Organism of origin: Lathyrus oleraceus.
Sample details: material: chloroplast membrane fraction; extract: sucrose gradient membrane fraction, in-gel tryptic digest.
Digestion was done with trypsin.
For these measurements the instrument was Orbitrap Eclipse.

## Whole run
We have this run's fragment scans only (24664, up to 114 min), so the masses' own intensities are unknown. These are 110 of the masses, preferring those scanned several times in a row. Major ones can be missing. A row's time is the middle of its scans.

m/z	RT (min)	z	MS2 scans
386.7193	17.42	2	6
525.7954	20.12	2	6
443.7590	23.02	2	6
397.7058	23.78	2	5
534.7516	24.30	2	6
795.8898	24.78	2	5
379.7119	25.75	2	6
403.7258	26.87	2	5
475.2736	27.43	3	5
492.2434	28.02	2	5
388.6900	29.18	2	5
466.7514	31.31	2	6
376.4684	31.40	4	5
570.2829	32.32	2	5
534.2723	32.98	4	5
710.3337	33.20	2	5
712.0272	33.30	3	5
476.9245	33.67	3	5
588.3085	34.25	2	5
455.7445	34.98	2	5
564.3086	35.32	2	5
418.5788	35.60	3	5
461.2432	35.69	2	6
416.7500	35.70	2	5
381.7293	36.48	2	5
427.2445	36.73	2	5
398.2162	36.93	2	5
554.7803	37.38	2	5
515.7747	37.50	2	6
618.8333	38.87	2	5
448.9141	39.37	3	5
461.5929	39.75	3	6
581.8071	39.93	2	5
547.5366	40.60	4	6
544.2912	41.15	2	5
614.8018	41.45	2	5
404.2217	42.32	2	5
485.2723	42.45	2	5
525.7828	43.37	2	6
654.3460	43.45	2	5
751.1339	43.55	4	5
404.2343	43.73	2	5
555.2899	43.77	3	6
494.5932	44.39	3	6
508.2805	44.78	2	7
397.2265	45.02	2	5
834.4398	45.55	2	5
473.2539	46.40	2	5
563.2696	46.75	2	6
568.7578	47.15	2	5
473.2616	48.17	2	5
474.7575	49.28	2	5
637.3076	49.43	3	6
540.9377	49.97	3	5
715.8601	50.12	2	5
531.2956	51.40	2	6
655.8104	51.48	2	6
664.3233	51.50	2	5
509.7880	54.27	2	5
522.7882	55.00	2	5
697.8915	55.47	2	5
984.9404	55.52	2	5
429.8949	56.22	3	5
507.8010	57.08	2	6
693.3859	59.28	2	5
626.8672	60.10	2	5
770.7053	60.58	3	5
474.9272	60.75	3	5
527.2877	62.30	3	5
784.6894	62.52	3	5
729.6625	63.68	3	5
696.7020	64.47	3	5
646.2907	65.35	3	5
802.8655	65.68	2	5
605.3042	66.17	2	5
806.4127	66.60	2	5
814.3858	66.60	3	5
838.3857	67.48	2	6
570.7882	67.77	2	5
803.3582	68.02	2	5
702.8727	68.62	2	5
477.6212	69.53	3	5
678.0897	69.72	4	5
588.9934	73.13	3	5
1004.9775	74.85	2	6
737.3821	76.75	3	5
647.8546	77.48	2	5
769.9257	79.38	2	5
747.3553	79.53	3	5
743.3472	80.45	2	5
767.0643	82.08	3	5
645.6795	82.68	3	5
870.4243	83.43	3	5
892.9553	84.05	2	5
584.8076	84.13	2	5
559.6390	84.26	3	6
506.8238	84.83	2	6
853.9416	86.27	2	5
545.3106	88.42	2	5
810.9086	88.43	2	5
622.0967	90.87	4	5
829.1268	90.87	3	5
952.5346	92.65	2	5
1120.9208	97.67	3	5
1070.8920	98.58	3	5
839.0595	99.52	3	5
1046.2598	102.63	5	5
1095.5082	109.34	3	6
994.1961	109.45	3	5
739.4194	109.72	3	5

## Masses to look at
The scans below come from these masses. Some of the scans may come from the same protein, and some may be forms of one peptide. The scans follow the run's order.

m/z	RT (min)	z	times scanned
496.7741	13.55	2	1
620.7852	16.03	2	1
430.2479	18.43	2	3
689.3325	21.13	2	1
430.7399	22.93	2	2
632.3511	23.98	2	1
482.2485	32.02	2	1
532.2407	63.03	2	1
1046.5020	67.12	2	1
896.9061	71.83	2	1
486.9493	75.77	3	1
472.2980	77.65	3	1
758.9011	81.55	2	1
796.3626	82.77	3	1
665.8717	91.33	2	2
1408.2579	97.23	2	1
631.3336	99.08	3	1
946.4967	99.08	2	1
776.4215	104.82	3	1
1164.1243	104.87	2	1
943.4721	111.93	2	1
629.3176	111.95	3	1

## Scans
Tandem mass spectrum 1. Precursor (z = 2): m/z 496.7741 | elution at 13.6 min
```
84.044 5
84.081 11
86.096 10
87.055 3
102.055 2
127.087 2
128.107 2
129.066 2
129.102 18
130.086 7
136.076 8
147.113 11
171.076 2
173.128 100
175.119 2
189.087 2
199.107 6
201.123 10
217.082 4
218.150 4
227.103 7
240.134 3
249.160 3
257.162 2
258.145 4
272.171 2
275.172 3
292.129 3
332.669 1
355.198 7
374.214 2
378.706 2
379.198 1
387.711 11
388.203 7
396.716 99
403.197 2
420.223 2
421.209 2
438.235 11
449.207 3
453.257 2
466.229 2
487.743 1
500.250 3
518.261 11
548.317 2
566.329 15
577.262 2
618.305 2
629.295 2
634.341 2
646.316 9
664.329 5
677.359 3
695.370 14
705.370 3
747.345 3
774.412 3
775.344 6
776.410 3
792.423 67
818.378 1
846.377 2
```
Assigned peaks: 147.113 y1, 275.172 y2, 438.235 y3, 566.329 y4, 695.370 y5, 792.423 y6, 396.716 y6^2, 453.257 y7^2, 201.123 b2, 129.102 y1-H2O, 130.086 y1-NH3, 257.162 y2-H2O, 258.145 y2-NH3, 420.223 y3-H2O, 421.209 y3-NH3, 548.317 y4-H2O, 677.359 y5-H2O, 774.412 y6-H2O, 387.711 y6-H2O^2, 388.203 y6-NH3^2, 173.128 a2, 199.107 PE-CO internal, 227.103 PE internal, 292.129 YQ internal, 355.198 PEK internal, 518.261 PEKY internal, 646.316 PEKYQ internal, 84.044 imm E-H2O, 84.081 imm K-NH3, 86.096 imm L/I, 102.055 imm E, 136.076 imm Y
Sequence: SLPEKYQK (near certain, 99%)
Source protein: Uncharacterized protein (KIW84_034204, A0A9D4Y2V5)

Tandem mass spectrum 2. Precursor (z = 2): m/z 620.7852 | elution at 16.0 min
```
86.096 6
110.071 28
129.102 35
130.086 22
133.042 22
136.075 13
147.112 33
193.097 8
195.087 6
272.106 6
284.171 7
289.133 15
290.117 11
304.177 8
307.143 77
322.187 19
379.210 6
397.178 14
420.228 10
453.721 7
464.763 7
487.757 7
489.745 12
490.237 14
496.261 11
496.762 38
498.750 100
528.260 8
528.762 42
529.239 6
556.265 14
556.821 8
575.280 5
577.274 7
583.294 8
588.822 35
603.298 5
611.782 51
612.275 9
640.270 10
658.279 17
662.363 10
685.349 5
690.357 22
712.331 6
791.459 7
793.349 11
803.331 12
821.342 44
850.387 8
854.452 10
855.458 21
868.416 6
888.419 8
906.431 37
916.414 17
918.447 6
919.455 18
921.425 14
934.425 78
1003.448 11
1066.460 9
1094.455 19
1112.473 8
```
Assigned peaks: 147.112 y1, 307.143 y2, 420.228 y3, 583.294 y4, 712.331 y5, 498.750 y7^2, 556.265 y8^2, 529.239 b4, 658.279 b5, 821.342 b6, 934.425 b7, 1094.455 b8, 129.102 y1-H2O, 130.086 y1-NH3, 289.133 y2-H2O, 290.117 y2-NH3, 489.745 y7-H2O^2, 490.237 y7-NH3^2, 640.270 b5-H2O, 803.331 b6-H2O, 916.414 b7-H2O, 793.349 a6, 906.431 a7, 1066.460 a8, 611.782 precursor-H2O^2, 612.275 precursor-NH3^2, 577.274 QREY internal, 86.096 imm L/I, 133.042 imm C(cam), 136.075 imm Y
Sequence: EDQREYLC[+57.0215]K (near certain, 99%)
Source protein: Thylakoid lumenal 15 kDa protein 1, chloroplastic (KIW84_053625, A0A9D4WT81)

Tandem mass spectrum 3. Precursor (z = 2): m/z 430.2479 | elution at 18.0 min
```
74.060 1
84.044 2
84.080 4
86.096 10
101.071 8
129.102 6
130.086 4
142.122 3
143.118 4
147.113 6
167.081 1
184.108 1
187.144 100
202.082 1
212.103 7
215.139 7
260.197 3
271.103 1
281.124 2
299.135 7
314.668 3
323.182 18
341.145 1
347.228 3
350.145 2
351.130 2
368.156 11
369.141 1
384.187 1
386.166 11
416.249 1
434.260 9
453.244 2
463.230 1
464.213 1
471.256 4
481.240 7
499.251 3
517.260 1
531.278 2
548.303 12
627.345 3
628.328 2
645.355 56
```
Assigned peaks: 147.113 y1, 260.197 y2, 347.228 y3, 434.260 y4, 548.303 y5, 645.355 y6, 323.182 y6^2, 215.139 b2, 129.102 y1-H2O, 130.086 y1-NH3, 416.249 y4-H2O, 531.278 y5-NH3, 627.345 y6-H2O, 628.328 y6-NH3, 314.668 y6-NH3^2, 74.060 a1, 187.144 a2, 184.108 PN-CO internal, 202.082 NS internal, 212.103 PN internal, 281.124 PNS-H2O internal, 299.135 PNS internal, 386.166 PNSS internal, 499.251 PNSSI internal, 84.080 imm K-NH3, 86.096 imm L/I
Sequence: TLPNSSIK (near certain, 99%)
Source protein: Uncharacterized protein (KIW84_034204, A0A9D4Y2V5)

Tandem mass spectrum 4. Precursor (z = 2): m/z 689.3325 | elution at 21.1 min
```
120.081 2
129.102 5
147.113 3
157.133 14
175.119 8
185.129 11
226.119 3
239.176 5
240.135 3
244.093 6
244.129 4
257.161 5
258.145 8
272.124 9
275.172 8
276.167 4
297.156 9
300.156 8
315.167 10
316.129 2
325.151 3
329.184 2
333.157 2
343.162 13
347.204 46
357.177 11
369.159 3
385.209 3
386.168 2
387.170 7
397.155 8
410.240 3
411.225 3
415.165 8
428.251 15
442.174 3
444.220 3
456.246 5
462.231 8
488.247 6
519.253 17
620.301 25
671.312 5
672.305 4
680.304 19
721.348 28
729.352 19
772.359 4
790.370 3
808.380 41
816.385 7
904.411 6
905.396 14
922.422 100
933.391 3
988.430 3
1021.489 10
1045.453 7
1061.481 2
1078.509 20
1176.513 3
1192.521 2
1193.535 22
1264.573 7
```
Assigned peaks: 175.119 y1, 276.167 y2, 347.204 y3, 462.231 y4, 519.253 y5, 620.301 y6, 721.348 y7, 808.380 y8, 922.422 y9, 1021.489 y10, 1078.509 y11, 1193.535 y12, 1264.573 y13, 185.129 b2, 300.156 b3, 357.177 b4, 456.246 b5, 444.220 y4-H2O, 790.370 y8-H2O, 904.411 y9-H2O, 905.396 y9-NH3, 1061.481 y11-NH3, 1176.513 y12-NH3, 157.133 a2, 329.184 a4, 428.251 a5, 244.093 ADG internal, 272.124 DGV internal, 343.162 ADGV internal, 386.168 DGVN internal
Sequence: IADGVNSTTGN[+0.9840]ATR (near certain, 99%)
Source protein: Thylakoid lumenal 15 kDa protein 1, chloroplastic (KIW84_053625, A0A9D4WT81)

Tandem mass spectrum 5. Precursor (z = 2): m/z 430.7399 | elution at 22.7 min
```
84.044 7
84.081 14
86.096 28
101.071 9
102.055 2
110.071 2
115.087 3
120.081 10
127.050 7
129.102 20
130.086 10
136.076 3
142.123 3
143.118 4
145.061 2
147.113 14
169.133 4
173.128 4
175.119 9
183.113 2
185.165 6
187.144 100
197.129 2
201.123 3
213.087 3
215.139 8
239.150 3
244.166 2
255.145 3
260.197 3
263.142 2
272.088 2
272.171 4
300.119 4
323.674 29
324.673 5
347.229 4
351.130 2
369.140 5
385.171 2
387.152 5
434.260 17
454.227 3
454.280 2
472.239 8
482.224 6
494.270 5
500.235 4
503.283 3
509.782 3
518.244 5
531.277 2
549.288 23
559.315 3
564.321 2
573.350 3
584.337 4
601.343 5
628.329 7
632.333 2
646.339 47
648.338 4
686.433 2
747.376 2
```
Against scan 3, this peptide measures about 0.98 Da heavier. Recurring here: that scan's b2, y1, y2, y3 and y4. Moved by the same mass, divided by the ion's charge: scan 3's y5 to 549.288, y6 to 646.339, y6^2 to 323.674.
Assigned peaks: 147.113 y1, 260.197 y2, 347.229 y3, 434.260 y4, 549.288 y5, 646.339 y6, 323.674 y6^2, 215.139 b2, 129.102 y1-H2O, 130.086 y1-NH3, 531.277 y5-H2O, 628.329 y6-H2O, 197.129 b2-H2O, 187.144 a2, 173.128 SI-CO internal, 183.113 SI-H2O internal, 201.123 SI internal, 213.087 PN[+0.9840] internal, 300.119 PN[+0.9840]S internal, 387.152 PN[+0.9840]SS internal, 500.235 PN[+0.9840]SSI internal, 84.081 imm K-NH3, 86.096 imm L/I
Sequence: TLPN[+0.9840]SSIK (near certain, 99%)
Source protein: Uncharacterized protein (KIW84_034204, A0A9D4Y2V5)

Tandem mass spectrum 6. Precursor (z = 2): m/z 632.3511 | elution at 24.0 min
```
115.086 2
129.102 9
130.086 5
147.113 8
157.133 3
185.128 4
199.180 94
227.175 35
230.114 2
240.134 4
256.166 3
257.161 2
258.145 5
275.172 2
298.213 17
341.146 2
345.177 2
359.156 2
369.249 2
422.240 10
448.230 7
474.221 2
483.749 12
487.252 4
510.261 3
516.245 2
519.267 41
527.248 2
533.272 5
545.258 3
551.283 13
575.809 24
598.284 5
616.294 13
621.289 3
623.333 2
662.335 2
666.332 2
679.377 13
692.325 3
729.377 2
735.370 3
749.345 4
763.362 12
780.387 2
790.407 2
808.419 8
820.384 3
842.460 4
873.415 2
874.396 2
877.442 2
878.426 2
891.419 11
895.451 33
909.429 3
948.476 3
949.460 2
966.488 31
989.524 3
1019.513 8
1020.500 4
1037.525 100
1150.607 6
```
Assigned peaks: 147.113 y1, 275.172 y2, 422.240 y3, 551.283 y4, 679.377 y5, 808.419 y6, 895.451 y7, 448.230 y7^2, 966.488 y8, 483.749 y8^2, 1037.525 y9, 519.267 y9^2, 1150.607 y10, 575.809 y10^2, 227.175 b2, 298.213 b3, 369.249 b4, 842.460 b8, 989.524 b9, 129.102 y1-H2O, 130.086 y1-NH3, 257.161 y2-H2O, 258.145 y2-NH3, 533.272 y4-H2O, 790.407 y6-H2O, 877.442 y7-H2O, 878.426 y7-NH3, 948.476 y8-H2O, 949.460 y8-NH3, 1019.513 y9-H2O, 1020.500 y9-NH3, 510.261 y9-H2O^2, 199.180 a2, 157.133 IA-CO internal, 185.128 IA internal, 230.114 AAS internal, 256.166 IAA internal, 345.177 SEK internal, 359.156 AASE internal, 474.221 SEKE internal
Sequence: IIAASEKEFQK (near certain, 99%)
Source protein: Uncharacterized protein (KIW84_034204, A0A9D4Y2V5)

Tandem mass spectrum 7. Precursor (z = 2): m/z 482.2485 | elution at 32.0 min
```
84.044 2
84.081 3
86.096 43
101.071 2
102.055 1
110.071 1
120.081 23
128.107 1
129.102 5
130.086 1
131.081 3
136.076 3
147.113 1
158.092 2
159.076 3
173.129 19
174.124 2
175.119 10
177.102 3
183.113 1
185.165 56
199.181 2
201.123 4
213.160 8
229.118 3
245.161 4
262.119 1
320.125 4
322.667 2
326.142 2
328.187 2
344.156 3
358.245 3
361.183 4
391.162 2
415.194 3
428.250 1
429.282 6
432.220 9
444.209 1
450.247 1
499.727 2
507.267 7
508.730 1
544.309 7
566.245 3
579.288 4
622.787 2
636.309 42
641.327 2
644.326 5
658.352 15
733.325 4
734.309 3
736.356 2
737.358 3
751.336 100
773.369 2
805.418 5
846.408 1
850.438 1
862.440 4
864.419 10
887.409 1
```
Assigned peaks: 175.119 y1, 361.183 y3, 432.220 y4, 579.288 y5, 636.309 y6, 751.336 y7, 864.419 y8, 213.160 b2, 328.187 b3, 158.092 y1-NH3, 344.156 y3-NH3, 415.194 y4-NH3, 733.325 y7-H2O, 734.309 y7-NH3, 846.408 y8-H2O, 185.165 a2, 229.118 ID internal, 320.125 DGF internal, 391.162 DGFA internal, 84.044 imm E-H2O, 86.096 imm L/I, 102.055 imm E, 120.081 imm F
Sequence: VIDGFAGER (near certain, 99%)
Source protein: Saccharopine dehydrogenase NADP binding domain-containing protein (KIW84_074118, A0A9D4VRV3)
Likely also present: TVLDENEHGFQR, charge 3, m/z 482.23; its peaks: 201.123 b2, 450.247 y3, 507.267 y4, 644.326 y5, 773.369 y6, 887.409 y7

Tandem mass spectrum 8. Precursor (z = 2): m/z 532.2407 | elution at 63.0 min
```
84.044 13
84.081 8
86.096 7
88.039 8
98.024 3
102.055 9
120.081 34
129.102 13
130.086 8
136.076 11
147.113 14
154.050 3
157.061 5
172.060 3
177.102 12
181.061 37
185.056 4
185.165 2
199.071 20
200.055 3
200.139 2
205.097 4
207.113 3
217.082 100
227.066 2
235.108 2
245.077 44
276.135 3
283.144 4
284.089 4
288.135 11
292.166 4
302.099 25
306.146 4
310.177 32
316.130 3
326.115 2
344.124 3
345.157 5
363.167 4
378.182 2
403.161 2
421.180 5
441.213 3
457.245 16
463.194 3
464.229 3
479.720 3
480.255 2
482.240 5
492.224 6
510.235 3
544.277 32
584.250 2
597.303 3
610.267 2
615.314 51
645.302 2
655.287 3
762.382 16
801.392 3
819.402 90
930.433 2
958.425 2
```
Assigned peaks: 147.113 y1, 310.177 y2, 457.245 y3, 544.277 y4, 615.314 y5, 762.382 y6, 819.402 y7, 245.077 b2, 302.099 b3, 129.102 y1-H2O, 130.086 y1-NH3, 292.166 y2-H2O, 597.303 y5-H2O, 801.392 y7-H2O, 930.433 y8-H2O, 227.066 b2-H2O, 284.089 b3-H2O, 88.039 a1, 217.082 a2, 177.102 GF-CO internal, 205.097 GF internal, 207.113 SF-CO internal, 235.108 SF internal, 276.135 GFA internal, 288.135 FAS-H2O internal, 306.146 FAS internal, 363.167 GFAS internal, 84.044 imm E-H2O, 84.081 imm K-NH3, 102.055 imm E, 120.081 imm F, 136.076 imm Y
Sequence: DEGFASFYK (near certain, 99%)
Source protein: Uncharacterized protein (KIW84_034204, A0A9D4Y2V5)

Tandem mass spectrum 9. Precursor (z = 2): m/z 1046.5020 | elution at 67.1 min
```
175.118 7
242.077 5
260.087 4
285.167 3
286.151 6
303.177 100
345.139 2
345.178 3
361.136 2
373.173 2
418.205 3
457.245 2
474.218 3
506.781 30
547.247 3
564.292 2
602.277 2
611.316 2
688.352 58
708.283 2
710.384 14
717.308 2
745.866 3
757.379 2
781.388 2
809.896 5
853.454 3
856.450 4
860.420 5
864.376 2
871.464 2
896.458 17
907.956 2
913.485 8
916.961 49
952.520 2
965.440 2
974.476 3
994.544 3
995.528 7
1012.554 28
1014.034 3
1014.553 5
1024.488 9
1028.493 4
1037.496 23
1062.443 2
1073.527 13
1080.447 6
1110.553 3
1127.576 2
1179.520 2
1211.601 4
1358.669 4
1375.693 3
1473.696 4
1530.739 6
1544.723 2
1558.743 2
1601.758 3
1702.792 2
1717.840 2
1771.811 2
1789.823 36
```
Assigned peaks: 175.118 y1, 303.177 y2, 418.205 y3, 547.247 y4, 913.485 y7, 1012.554 y8, 1127.576 y9, 564.292 y9^2, 1375.693 y11, 688.352 y11^2, 745.866 y12^2, 781.388 y13^2, 809.896 y14^2, 860.420 y15^2, 916.961 y16^2, 974.476 y17^2, 260.087 b3, 373.173 b4, 474.218 b5, 602.277 b7, 717.308 b8, 864.376 b9, 1080.447 b11, 1179.520 b12, 1789.823 b17, 285.167 y2-H2O, 286.151 y2-NH3, 896.458 y7-NH3, 994.544 y8-H2O, 995.528 y8-NH3, 1110.553 y9-NH3, 1211.601 y10-NH3, 1358.669 y11-NH3, 1473.696 y12-NH3, 1544.723 y13-NH3, 1601.758 y14-NH3, 1702.792 y15-NH3, 907.956 y16-H2O^2, 242.077 b3-H2O, 1062.443 b11-H2O, 1771.811 b17-H2O, 345.178 a4, 1037.496 precursor-H2O^2, 345.139 TGAD internal, 611.316 PLRED internal
Sequence: GSDITGADFTDVPLREDQR (near certain, 99%)
Source protein: Thylakoid lumenal 15 kDa protein 1, chloroplastic (KIW84_053625, A0A9D4WT81)

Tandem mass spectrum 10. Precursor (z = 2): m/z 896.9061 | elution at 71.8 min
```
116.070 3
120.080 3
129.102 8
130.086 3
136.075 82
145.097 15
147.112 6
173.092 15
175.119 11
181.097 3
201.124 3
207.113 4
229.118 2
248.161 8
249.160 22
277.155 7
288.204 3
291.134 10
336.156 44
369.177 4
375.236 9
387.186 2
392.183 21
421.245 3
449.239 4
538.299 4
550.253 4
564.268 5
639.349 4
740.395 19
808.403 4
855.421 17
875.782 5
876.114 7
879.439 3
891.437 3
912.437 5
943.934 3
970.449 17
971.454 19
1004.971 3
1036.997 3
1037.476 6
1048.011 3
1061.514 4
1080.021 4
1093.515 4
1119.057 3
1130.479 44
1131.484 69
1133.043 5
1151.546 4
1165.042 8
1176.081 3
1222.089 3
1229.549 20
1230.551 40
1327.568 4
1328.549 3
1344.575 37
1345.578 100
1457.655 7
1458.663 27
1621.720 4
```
Assigned peaks: 175.119 y1, 288.204 y2, 375.236 y3, 538.299 y4, 639.349 y5, 740.395 y6, 855.421 y7, 970.449 y8, 1130.479 y9, 1229.549 y10, 1344.575 y11, 1457.655 y12, 173.092 b2, 336.156 b3, 449.239 b4, 564.268 b5, 145.097 a2, 421.245 a4, 201.124 SL internal, 229.118 ID internal, 249.160 YI-CO internal, 277.155 YI internal, 392.183 YID internal, 136.075 imm Y, 971.454 y8 isotope
Sequence: TAYIDVC[+57.0215]DDTTYSLR (near certain, 99%)
Source protein: Saccharopine dehydrogenase NADP binding domain-containing protein (KIW84_074118, A0A9D4VRV3)

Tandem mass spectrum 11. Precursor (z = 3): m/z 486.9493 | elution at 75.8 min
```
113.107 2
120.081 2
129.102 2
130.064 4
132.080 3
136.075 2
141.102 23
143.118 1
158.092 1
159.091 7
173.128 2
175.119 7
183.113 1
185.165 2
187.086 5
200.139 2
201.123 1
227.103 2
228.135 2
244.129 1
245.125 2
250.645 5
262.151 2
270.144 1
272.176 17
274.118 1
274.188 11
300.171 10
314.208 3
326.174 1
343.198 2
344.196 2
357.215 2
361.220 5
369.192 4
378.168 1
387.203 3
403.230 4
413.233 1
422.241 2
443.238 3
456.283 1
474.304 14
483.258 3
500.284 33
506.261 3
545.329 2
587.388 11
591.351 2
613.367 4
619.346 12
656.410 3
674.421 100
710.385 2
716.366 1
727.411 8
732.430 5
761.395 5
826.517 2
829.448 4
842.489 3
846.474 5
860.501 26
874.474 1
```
Assigned peaks: 175.119 y1, 274.188 y2, 403.230 y3, 500.284 y4, 250.645 y4^2, 613.367 y5, 727.411 y6, 244.129 b2, 343.198 b3, 506.261 b4, 619.346 b5, 732.430 b6, 846.474 b7, 158.092 y1-NH3, 483.258 y4-NH3, 710.385 y6-NH3, 227.103 b2-NH3, 326.174 b3-NH3, 829.448 b7-NH3, 591.351 a5, 378.168 DVY internal, 136.075 imm Y
Sequence: KDVYLLNLPEVR (near certain, 99%)
Source protein: Saccharopine dehydrogenase NADP binding domain-containing protein (KIW84_074118, A0A9D4VRV3)

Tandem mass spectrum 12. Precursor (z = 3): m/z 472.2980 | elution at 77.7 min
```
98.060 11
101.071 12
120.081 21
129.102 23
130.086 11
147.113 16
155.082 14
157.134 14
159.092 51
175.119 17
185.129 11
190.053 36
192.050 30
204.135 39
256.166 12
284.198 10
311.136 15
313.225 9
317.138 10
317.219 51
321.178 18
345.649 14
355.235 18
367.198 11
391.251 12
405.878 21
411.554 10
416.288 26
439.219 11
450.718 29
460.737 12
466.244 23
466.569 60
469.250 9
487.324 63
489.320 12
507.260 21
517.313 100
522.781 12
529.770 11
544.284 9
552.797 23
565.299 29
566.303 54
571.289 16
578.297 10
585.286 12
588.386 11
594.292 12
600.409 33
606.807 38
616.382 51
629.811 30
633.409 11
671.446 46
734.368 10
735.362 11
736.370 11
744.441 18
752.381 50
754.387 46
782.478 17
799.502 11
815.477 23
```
Assigned peaks: 147.113 y1, 204.135 y2, 317.219 y3, 416.288 y4, 487.324 y5, 600.409 y6, 671.446 y7, 799.502 y8, 313.225 b3, 517.313 b5, 616.382 b6, 744.441 b7, 815.477 b8, 129.102 y1-H2O, 130.086 y1-NH3, 782.478 y8-NH3, 489.320 a5, 588.386 a6, 256.166 AIA internal, 284.198 IAV internal, 355.235 AIAV internal, 101.071 imm Q, 120.081 imm F
Sequence: KAIGFVQAIAVIGK (near certain, 99%)
Source protein: Uncharacterized protein (KIW84_034204, A0A9D4Y2V5)

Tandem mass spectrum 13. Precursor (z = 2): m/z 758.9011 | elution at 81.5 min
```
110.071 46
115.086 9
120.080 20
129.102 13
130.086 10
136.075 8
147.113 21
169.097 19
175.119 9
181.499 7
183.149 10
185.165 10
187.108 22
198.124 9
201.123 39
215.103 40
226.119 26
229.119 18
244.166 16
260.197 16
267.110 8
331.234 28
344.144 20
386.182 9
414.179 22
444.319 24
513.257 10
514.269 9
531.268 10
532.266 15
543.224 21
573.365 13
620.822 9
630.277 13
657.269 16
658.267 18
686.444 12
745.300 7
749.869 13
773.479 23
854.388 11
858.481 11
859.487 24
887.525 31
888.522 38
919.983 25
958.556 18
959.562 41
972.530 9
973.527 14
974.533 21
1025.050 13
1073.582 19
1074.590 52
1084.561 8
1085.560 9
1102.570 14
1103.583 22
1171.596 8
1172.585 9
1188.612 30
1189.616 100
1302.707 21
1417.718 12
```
Assigned peaks: 147.113 y1, 260.197 y2, 331.234 y3, 444.319 y4, 573.365 y5, 686.444 y6, 773.479 y7, 887.525 y8, 958.556 y9, 1073.582 y10, 1188.612 y11, 215.103 b2, 129.102 y1-H2O, 130.086 y1-NH3, 1171.596 y11-NH3, 187.108 a2, 344.144 DID internal, 888.522 y8 isotope, 959.562 y9 isotope, 1074.590 y10 isotope, 1189.616 y11 isotope
Sequence: VDIDDANSLEIALK via the M+1 peak (near certain, 99%)
Source protein: Saccharopine dehydrogenase NADP binding domain-containing protein (KIW84_074118, A0A9D4VRV3)

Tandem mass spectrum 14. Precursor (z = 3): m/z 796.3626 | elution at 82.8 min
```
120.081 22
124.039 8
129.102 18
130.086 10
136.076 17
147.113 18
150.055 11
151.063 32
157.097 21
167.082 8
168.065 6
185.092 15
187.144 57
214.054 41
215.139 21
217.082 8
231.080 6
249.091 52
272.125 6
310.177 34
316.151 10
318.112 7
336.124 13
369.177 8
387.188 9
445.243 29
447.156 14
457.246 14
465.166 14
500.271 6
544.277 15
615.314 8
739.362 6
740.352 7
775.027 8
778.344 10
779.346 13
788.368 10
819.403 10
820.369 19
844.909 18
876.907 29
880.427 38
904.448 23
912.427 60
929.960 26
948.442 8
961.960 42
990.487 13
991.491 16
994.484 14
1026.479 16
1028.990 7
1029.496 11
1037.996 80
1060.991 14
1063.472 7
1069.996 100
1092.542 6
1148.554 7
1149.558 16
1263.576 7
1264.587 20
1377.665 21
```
Compared with scan 8, the neutral mass is about 1323.60 Da heavier. The peaks in common include that scan's y1, y2, y3, y4, y5 and y7.
Assigned peaks: 147.113 y1, 310.177 y2, 457.246 y3, 544.277 y4, 615.314 y5, 819.403 y7, 948.442 y8, 1063.472 y9, 740.352 y12^2, 820.369 y13^2, 876.907 y14^2, 912.427 y15^2, 961.960 y16^2, 1026.479 y17^2, 1069.996 y18^2, 249.091 b2, 336.124 b3, 465.166 b4, 129.102 y1-H2O, 130.086 y1-NH3, 788.368 y13-CH4SO^2, 844.909 y14-CH4SO^2, 880.427 y15-CH4SO^2, 929.960 y16-CH4SO^2, 994.484 y17-CH4SO^2, 1037.996 y18-CH4SO^2, 1060.991 y18-H2O^2, 185.092 b2-CH4SO, 231.080 b2-H2O, 272.125 b3-CH4SO, 318.112 b3-H2O, 447.156 b4-H2O, 775.027 precursor-CH4SO^3, 217.082 SE internal, 316.151 SEV internal, 387.188 SEVA internal, 120.081 imm F, 136.076 imm Y
Sequence: TM[+15.9949]SEVALC[+57.0215]M[+15.9949]LRDEGFASFYK (near certain, 99%)
Source protein: Uncharacterized protein (KIW84_034204, A0A9D4Y2V5)

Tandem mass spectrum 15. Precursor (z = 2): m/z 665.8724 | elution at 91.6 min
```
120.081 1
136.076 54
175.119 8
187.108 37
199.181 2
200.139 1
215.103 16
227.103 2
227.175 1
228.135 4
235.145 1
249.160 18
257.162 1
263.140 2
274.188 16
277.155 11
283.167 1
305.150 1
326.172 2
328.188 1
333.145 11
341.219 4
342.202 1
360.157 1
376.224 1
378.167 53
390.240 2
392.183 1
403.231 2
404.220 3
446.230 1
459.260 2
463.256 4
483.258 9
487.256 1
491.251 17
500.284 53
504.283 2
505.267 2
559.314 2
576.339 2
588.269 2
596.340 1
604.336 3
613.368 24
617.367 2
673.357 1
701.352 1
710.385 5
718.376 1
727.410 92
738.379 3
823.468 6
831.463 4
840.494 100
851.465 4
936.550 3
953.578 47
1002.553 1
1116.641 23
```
Relative to scan 11, the neutral mass is about 128.10 Da lighter. The peaks in common include that scan's y1, y2, y3, y4, y5 and y6. Moved by the same mass: scan 11's b3 to 215.103 (b2 here), b4 to 378.167 (b3 here), b5 to 491.251 (b4 here), b6 to 604.336 (b5 here), b7 to 718.376 (b6 here).
Assigned peaks: 175.119 y1, 274.188 y2, 403.231 y3, 500.284 y4, 613.368 y5, 727.410 y6, 840.494 y7, 953.578 y8, 1116.641 y9, 215.103 b2, 378.167 b3, 491.251 b4, 604.336 b5, 718.376 b6, 831.463 b7, 257.162 y2-NH3, 483.258 y4-NH3, 596.340 y5-NH3, 710.385 y6-NH3, 823.468 y7-NH3, 936.550 y8-NH3, 360.157 b3-H2O, 701.352 b6-NH3, 187.108 a2, 463.256 a4, 576.339 a5, 199.181 LL-CO internal, 200.139 LN-CO internal, 227.103 PE internal, 227.175 LL internal, 228.135 LN internal, 235.145 VY-CO internal, 249.160 YL-CO internal, 263.140 VY internal, 277.155 YL internal, 326.172 PEV internal, 341.219 LLN internal, 376.224 VYL internal, 390.240 YLL internal, 504.283 YLLN internal, 136.076 imm Y
Sequence: DVYLLNLPEVR (near certain, 99%)
Source protein: Saccharopine dehydrogenase NADP binding domain-containing protein (KIW84_074118, A0A9D4VRV3)

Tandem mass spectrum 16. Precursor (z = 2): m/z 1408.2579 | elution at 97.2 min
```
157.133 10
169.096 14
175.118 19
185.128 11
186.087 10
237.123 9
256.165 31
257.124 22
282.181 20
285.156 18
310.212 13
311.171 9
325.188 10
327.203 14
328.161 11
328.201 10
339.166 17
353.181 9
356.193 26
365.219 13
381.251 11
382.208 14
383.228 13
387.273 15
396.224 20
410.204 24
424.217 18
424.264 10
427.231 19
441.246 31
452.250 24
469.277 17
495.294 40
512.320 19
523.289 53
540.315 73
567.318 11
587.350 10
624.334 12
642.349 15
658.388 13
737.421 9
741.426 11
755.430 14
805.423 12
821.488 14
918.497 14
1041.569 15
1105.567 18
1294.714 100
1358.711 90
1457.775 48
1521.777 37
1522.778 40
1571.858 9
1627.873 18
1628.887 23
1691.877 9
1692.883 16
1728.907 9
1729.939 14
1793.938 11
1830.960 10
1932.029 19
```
Assigned peaks: 175.118 y1, 387.273 y3, 587.350 y5, 658.388 y6, 805.423 y7, 1105.567 y10, 1358.711 y13, 1521.777 y14, 1691.877 y16, 185.128 b2, 256.165 b3, 327.203 b4, 441.246 b5, 540.315 b6, 821.488 b9, 741.426 y7-CH4SO, 1041.569 y10-CH4SO, 1294.714 y13-CH4SO, 1457.775 y14-CH4SO, 1627.873 y16-CH4SO, 424.217 b5-NH3, 523.289 b6-NH3, 157.133 a2, 512.320 a6, 169.096 PA internal, 186.087 AN internal, 257.124 AAN internal, 282.181 PAI internal, 285.156 ANV internal, 311.171 NVP internal, 356.193 AANV internal, 381.251 VPAI internal, 382.208 ANVP internal, 383.228 PAIT internal, 1522.778 y14 isotope, 1628.887 y16-CH4SO isotope, 1692.883 y16 isotope
Sequence: ALAANVPAITTTGIYPGVSNVM[+15.9949]AAELVR (near certain, 99%)
Source protein: Saccharopine dehydrogenase NADP binding domain-containing protein (KIW84_074118, A0A9D4VRV3)

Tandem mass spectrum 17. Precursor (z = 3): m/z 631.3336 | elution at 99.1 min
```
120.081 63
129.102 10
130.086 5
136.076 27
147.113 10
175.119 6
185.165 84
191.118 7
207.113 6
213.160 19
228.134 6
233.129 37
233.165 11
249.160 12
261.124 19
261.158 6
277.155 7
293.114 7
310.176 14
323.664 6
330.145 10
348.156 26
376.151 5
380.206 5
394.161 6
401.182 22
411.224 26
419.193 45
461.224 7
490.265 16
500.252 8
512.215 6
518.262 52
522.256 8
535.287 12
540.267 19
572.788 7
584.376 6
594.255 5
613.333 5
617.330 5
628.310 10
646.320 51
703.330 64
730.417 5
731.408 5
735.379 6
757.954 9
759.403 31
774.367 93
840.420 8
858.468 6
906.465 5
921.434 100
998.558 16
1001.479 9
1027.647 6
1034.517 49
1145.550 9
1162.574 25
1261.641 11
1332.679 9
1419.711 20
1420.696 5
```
Assigned peaks: 147.113 y1, 310.176 y2, 411.224 y3, 540.267 y4, 703.330 y5, 774.367 y6, 921.434 y7, 461.224 y7^2, 1034.517 y8, 1162.574 y9, 1261.641 y10, 1332.679 y11, 1419.711 y12, 840.420 y14^2, 213.160 b2, 730.417 b7, 858.468 b8, 129.102 y1-H2O, 130.086 y1-NH3, 522.256 y4-H2O, 1145.550 y9-NH3, 572.788 y9-H2O^2, 613.333 b6-H2O, 185.165 a2, 228.134 VQ internal, 233.129 PY-CO internal, 233.165 LF-CO internal, 261.124 PY internal, 261.158 LF internal, 293.114 YE internal, 330.145 PYS-H2O internal, 348.156 PYS internal, 376.151 YET-H2O internal, 394.161 YET internal, 419.193 PYSA internal, 518.262 PYSAV internal, 646.320 PYSAVQ internal, 120.081 imm F, 136.076 imm Y
Sequence: VIPYSAVQLFAYETYK (near certain, 99%)
Source protein: Uncharacterized protein (KIW84_034204, A0A9D4Y2V5)

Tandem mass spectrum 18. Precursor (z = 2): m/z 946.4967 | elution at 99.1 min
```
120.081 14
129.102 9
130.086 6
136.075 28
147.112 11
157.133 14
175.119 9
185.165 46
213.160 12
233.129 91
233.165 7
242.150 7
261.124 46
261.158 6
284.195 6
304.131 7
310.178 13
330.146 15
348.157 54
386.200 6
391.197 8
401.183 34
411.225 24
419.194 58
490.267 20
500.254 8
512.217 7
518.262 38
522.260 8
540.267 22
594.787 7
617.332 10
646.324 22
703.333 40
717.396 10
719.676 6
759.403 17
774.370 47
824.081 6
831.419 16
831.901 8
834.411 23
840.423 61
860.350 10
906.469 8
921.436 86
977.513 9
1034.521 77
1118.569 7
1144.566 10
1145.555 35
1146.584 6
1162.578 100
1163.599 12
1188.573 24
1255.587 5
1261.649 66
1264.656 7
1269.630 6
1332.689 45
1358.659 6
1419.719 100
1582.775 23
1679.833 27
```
The same neutral mass as scan 17, at another charge and at about the same time. Shared peaks include that scan's y6, y7, y8, y9, y10, y11, y12 and y14^2.
Assigned peaks: 147.112 y1, 310.178 y2, 411.225 y3, 540.267 y4, 703.333 y5, 774.370 y6, 921.436 y7, 1034.521 y8, 1162.578 y9, 1261.649 y10, 1332.689 y11, 1419.719 y12, 1582.775 y13, 1679.833 y14, 840.423 y14^2, 213.160 b2, 129.102 y1-H2O, 130.086 y1-NH3, 522.260 y4-H2O, 1144.566 y9-H2O, 1145.555 y9-NH3, 831.419 y14-H2O^2, 831.901 y14-NH3^2, 185.165 a2, 233.129 PY-CO internal, 242.150 QL internal, 261.124 PY internal, 330.146 PYS-H2O internal, 348.157 PYS internal, 419.194 PYSA internal, 518.262 PYSAV internal, 646.324 PYSAVQ internal, 120.081 imm F, 136.075 imm Y
Sequence: VIPYSAVQLFAYETYK (near certain, 99%)
Source protein: Uncharacterized protein (KIW84_034204, A0A9D4Y2V5)

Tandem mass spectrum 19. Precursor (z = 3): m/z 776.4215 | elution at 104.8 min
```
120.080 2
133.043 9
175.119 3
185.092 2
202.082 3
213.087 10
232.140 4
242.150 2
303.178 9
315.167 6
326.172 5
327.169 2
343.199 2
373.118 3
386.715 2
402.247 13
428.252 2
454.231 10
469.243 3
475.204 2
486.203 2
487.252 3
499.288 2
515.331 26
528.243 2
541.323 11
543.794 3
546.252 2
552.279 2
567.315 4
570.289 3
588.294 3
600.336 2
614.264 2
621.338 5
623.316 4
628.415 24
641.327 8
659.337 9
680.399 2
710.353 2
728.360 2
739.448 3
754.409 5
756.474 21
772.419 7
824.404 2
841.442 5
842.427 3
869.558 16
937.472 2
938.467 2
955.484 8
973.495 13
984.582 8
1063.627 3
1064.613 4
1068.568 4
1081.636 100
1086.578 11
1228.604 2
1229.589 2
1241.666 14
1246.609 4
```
Assigned peaks: 175.119 y1, 232.140 y2, 303.178 y3, 402.247 y4, 515.331 y5, 628.415 y6, 756.474 y7, 869.558 y8, 984.582 y9, 1081.636 y10, 541.323 y10^2, 1241.666 y11, 621.338 y11^2, 315.167 b4, 487.252 b6, 588.294 b7, 659.337 b8, 772.419 b9, 973.495 b11, 1086.578 b12, 1246.609 b13, 739.448 y7-NH3, 1063.627 y10-H2O, 1064.613 y10-NH3, 469.243 b6-H2O, 570.289 b7-H2O, 641.327 b8-H2O, 754.409 b9-H2O, 841.442 b10-H2O, 955.484 b11-H2O, 1068.568 b12-H2O, 1228.604 b13-H2O, 1229.589 b13-NH3, 185.092 PD-CO internal, 202.082 SN internal, 213.087 PD internal, 242.150 LQ internal, 326.172 PDL internal, 373.118 C[+57.0215]PD internal, 428.252 LSNL internal, 454.231 PDLQ internal, 486.203 LC[+57.0215]PD internal, 567.315 PDLQI internal, 680.399 PDLQII internal, 133.043 imm C(cam)
Sequence: IGGSTATALSNLC[+57.0215]PDLQIIVAGR (near certain, 99%)
Source protein: Saccharopine dehydrogenase NADP binding domain-containing protein (KIW84_074118, A0A9D4VRV3)

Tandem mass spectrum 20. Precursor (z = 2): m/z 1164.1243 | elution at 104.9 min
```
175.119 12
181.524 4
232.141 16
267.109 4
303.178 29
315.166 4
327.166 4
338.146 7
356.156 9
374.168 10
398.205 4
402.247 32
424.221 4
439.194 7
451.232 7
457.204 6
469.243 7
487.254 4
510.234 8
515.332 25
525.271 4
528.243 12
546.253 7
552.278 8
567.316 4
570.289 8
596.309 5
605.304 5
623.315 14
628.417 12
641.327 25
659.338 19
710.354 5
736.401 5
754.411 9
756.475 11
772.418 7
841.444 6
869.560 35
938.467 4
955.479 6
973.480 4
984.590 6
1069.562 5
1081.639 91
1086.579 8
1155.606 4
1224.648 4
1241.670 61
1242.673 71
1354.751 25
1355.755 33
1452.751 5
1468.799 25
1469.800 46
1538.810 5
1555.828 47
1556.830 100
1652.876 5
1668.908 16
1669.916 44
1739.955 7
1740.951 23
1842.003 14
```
Same neutral mass as scan 19, in a different charge state and at about the same time. Recurring here: that scan's y4, y5, y6, y7, y8, y9, y10 and y11.
Assigned peaks: 175.119 y1, 232.141 y2, 303.178 y3, 402.247 y4, 515.332 y5, 628.417 y6, 756.475 y7, 869.560 y8, 984.590 y9, 1081.639 y10, 1241.670 y11, 1354.751 y12, 1468.799 y13, 1555.828 y14, 1668.908 y15, 1739.955 y16, 315.166 b4, 487.254 b6, 659.338 b8, 772.418 b9, 1086.579 b12, 1224.648 y11-NH3, 1538.810 y14-NH3, 398.205 b5-H2O, 469.243 b6-H2O, 570.289 b7-H2O, 641.327 b8-H2O, 754.411 b9-H2O, 841.444 b10-H2O, 955.479 b11-H2O, 1069.562 b12-NH3, 1155.606 precursor-NH3^2, 567.316 PDLQI internal, 1242.673 y11 isotope, 1355.755 y12 isotope
Sequence: IGGSTATALSNLC[+57.0215]PDLQIIVAGR (near certain, 99%)
Source protein: Saccharopine dehydrogenase NADP binding domain-containing protein (KIW84_074118, A0A9D4VRV3)

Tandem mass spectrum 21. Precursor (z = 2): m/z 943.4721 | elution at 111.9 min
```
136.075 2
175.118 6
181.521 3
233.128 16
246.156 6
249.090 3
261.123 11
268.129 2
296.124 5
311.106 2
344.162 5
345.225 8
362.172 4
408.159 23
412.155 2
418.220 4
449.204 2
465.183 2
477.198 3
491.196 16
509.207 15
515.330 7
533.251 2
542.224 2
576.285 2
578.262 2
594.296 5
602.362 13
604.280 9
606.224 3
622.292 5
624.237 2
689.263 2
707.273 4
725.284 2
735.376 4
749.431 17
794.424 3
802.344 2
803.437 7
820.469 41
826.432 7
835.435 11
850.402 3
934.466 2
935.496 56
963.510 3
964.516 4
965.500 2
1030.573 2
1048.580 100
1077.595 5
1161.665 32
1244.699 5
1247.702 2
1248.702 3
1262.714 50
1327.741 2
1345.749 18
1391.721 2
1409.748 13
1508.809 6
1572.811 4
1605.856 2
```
Assigned peaks: 175.118 y1, 246.156 y2, 345.225 y3, 515.330 y5, 602.362 y6, 749.431 y7, 820.469 y8, 935.496 y9, 1048.580 y10, 1161.665 y11, 1262.714 y12, 1409.748 y13, 1572.811 y14, 835.435 y15^2, 477.198 b4, 624.237 b5, 725.284 b6, 803.437 y8-NH3, 1030.573 y10-H2O, 1244.699 y12-H2O, 1345.749 y13-CH4SO, 1508.809 y14-CH4SO, 1605.856 y15-CH4SO, 826.432 y15-H2O^2, 296.124 b3-H2O, 606.224 b5-H2O, 707.273 b6-H2O, 449.204 a4, 934.466 precursor-H2O^2, 233.128 PY-CO internal, 249.090 M[+15.9949]T internal, 261.123 PY internal, 311.106 YM[+15.9949] internal, 344.162 TPY-H2O internal, 362.172 TPY internal, 408.159 PYM[+15.9949] internal, 412.155 YM[+15.9949]T internal, 509.207 TPYM[+15.9949] internal, 622.292 PYM[+15.9949]TI internal, 735.376 PYM[+15.9949]TIL internal, 136.075 imm Y
Sequence: DTPYM[+15.9949]TILDAFSGIVAR (near certain, 99%)
Source protein: Uncharacterized protein (KIW84_034204, A0A9D4Y2V5)

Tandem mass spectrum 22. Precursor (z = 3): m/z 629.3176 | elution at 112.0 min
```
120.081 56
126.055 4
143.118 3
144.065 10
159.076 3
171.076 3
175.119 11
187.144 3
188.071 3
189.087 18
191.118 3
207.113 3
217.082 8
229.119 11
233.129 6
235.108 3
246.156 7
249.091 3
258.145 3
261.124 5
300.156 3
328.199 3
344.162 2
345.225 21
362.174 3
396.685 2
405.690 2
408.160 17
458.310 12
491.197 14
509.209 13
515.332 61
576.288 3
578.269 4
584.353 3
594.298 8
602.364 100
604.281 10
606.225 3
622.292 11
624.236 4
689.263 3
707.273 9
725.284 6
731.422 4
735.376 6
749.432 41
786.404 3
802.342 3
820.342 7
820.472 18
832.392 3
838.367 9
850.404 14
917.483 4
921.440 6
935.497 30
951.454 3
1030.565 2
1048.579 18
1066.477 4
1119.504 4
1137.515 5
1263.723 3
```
The same neutral mass as scan 21, in a different charge state and at about the same time. The peaks in common include that scan's y2, y3, y5, y6, y7, y8, y9 and y10.
Assigned peaks: 175.119 y1, 246.156 y2, 345.225 y3, 458.310 y4, 515.332 y5, 602.364 y6, 749.432 y7, 820.472 y8, 935.497 y9, 1048.579 y10, 217.082 b2, 624.236 b5, 725.284 b6, 838.367 b7, 951.454 b8, 1066.477 b9, 1137.515 b10, 328.199 y3-NH3, 584.353 y6-H2O, 731.422 y7-H2O, 917.483 y9-H2O, 1030.565 y10-H2O, 606.225 b5-H2O, 707.273 b6-H2O, 1119.504 b10-H2O, 189.087 a2, 207.113 FS-CO internal, 229.119 LD internal, 233.129 PY-CO internal, 235.108 FS internal, 249.091 M[+15.9949]T internal, 258.145 SGI internal, 261.124 PY internal, 300.156 LDA internal, 344.162 TPY-H2O internal, 362.174 TPY internal, 408.160 PYM[+15.9949] internal, 509.209 TPYM[+15.9949] internal, 622.292 PYM[+15.9949]TI internal, 735.376 PYM[+15.9949]TIL internal, 120.081 imm F
Sequence: DTPYM[+15.9949]TILDAFSGIVAR (near certain, 99%)
Source protein: Uncharacterized protein (KIW84_034204, A0A9D4Y2V5)

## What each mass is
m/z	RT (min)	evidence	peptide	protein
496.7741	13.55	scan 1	SLPEKYQK	Uncharacterized protein (A0A9D4Y2V5)
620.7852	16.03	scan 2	EDQREYLC[+57.0215]K	Thylakoid lumenal 15 kDa protein 1, chloroplastic (A0A9D4WT81)
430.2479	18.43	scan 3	TLPNSSIK	Uncharacterized protein (A0A9D4Y2V5)
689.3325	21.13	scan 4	IADGVNSTTGN[+0.9840]ATR	Thylakoid lumenal 15 kDa protein 1, chloroplastic (A0A9D4WT81)
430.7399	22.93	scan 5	TLPN[+0.9840]SSIK	Uncharacterized protein (A0A9D4Y2V5)
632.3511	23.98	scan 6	IIAASEKEFQK	Uncharacterized protein (A0A9D4Y2V5)
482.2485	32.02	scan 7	VIDGFAGER	Saccharopine dehydrogenase NADP binding domain-containing protein (A0A9D4VRV3)
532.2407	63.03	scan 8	DEGFASFYK	Uncharacterized protein (A0A9D4Y2V5)
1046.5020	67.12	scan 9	GSDITGADFTDVPLREDQR	Thylakoid lumenal 15 kDa protein 1, chloroplastic (A0A9D4WT81)
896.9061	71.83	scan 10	TAYIDVC[+57.0215]DDTTYSLR	Saccharopine dehydrogenase NADP binding domain-containing protein (A0A9D4VRV3)
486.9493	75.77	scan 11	KDVYLLNLPEVR	Saccharopine dehydrogenase NADP binding domain-containing protein (A0A9D4VRV3)
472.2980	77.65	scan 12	KAIGFVQAIAVIGK	Uncharacterized protein (A0A9D4Y2V5)
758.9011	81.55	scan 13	VDIDDANSLEIALK via the M+1 peak	Saccharopine dehydrogenase NADP binding domain-containing protein (A0A9D4VRV3)
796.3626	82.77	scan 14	TM[+15.9949]SEVALC[+57.0215]M[+15.9949]LRDEGFASFYK	Uncharacterized protein (A0A9D4Y2V5)
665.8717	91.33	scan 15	DVYLLNLPEVR	Saccharopine dehydrogenase NADP binding domain-containing protein (A0A9D4VRV3)
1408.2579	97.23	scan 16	ALAANVPAITTTGIYPGVSNVM[+15.9949]AAELVR	Saccharopine dehydrogenase NADP binding domain-containing protein (A0A9D4VRV3)
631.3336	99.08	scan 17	VIPYSAVQLFAYETYK	Uncharacterized protein (A0A9D4Y2V5)
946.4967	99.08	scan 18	VIPYSAVQLFAYETYK	Uncharacterized protein (A0A9D4Y2V5)
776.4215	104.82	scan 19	IGGSTATALSNLC[+57.0215]PDLQIIVAGR	Saccharopine dehydrogenase NADP binding domain-containing protein (A0A9D4VRV3)
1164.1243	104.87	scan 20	IGGSTATALSNLC[+57.0215]PDLQIIVAGR	Saccharopine dehydrogenase NADP binding domain-containing protein (A0A9D4VRV3)
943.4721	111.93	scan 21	DTPYM[+15.9949]TILDAFSGIVAR	Uncharacterized protein (A0A9D4Y2V5)
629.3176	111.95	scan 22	DTPYM[+15.9949]TILDAFSGIVAR	Uncharacterized protein (A0A9D4Y2V5)

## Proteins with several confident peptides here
- Scans 1, 3, 5, 6, 8, 12, 14, 17, 18, 21 and 22: 8 peptides of Uncharacterized protein (KIW84_034204, A0A9D4Y2V5). These scans cover residues 150-163, 181-196, 244-263, 289-296, 330-346, 363-370 and 380-390 of its 406 residues.
- Scans 2, 4 and 9: 3 peptides of Thylakoid lumenal 15 kDa protein 1, chloroplastic (KIW84_053625, A0A9D4WT81). These scans cover residues 176-213 of its 219 residues.
- Scans 7, 10, 11, 13, 15, 16, 19 and 20: 7 peptides of Saccharopine dehydrogenase NADP binding domain-containing protein (KIW84_074118, A0A9D4VRV3). These scans cover residues 43-65, 86-99, 128-142, 150-177, 281-292 and 349-357 of its 455 residues.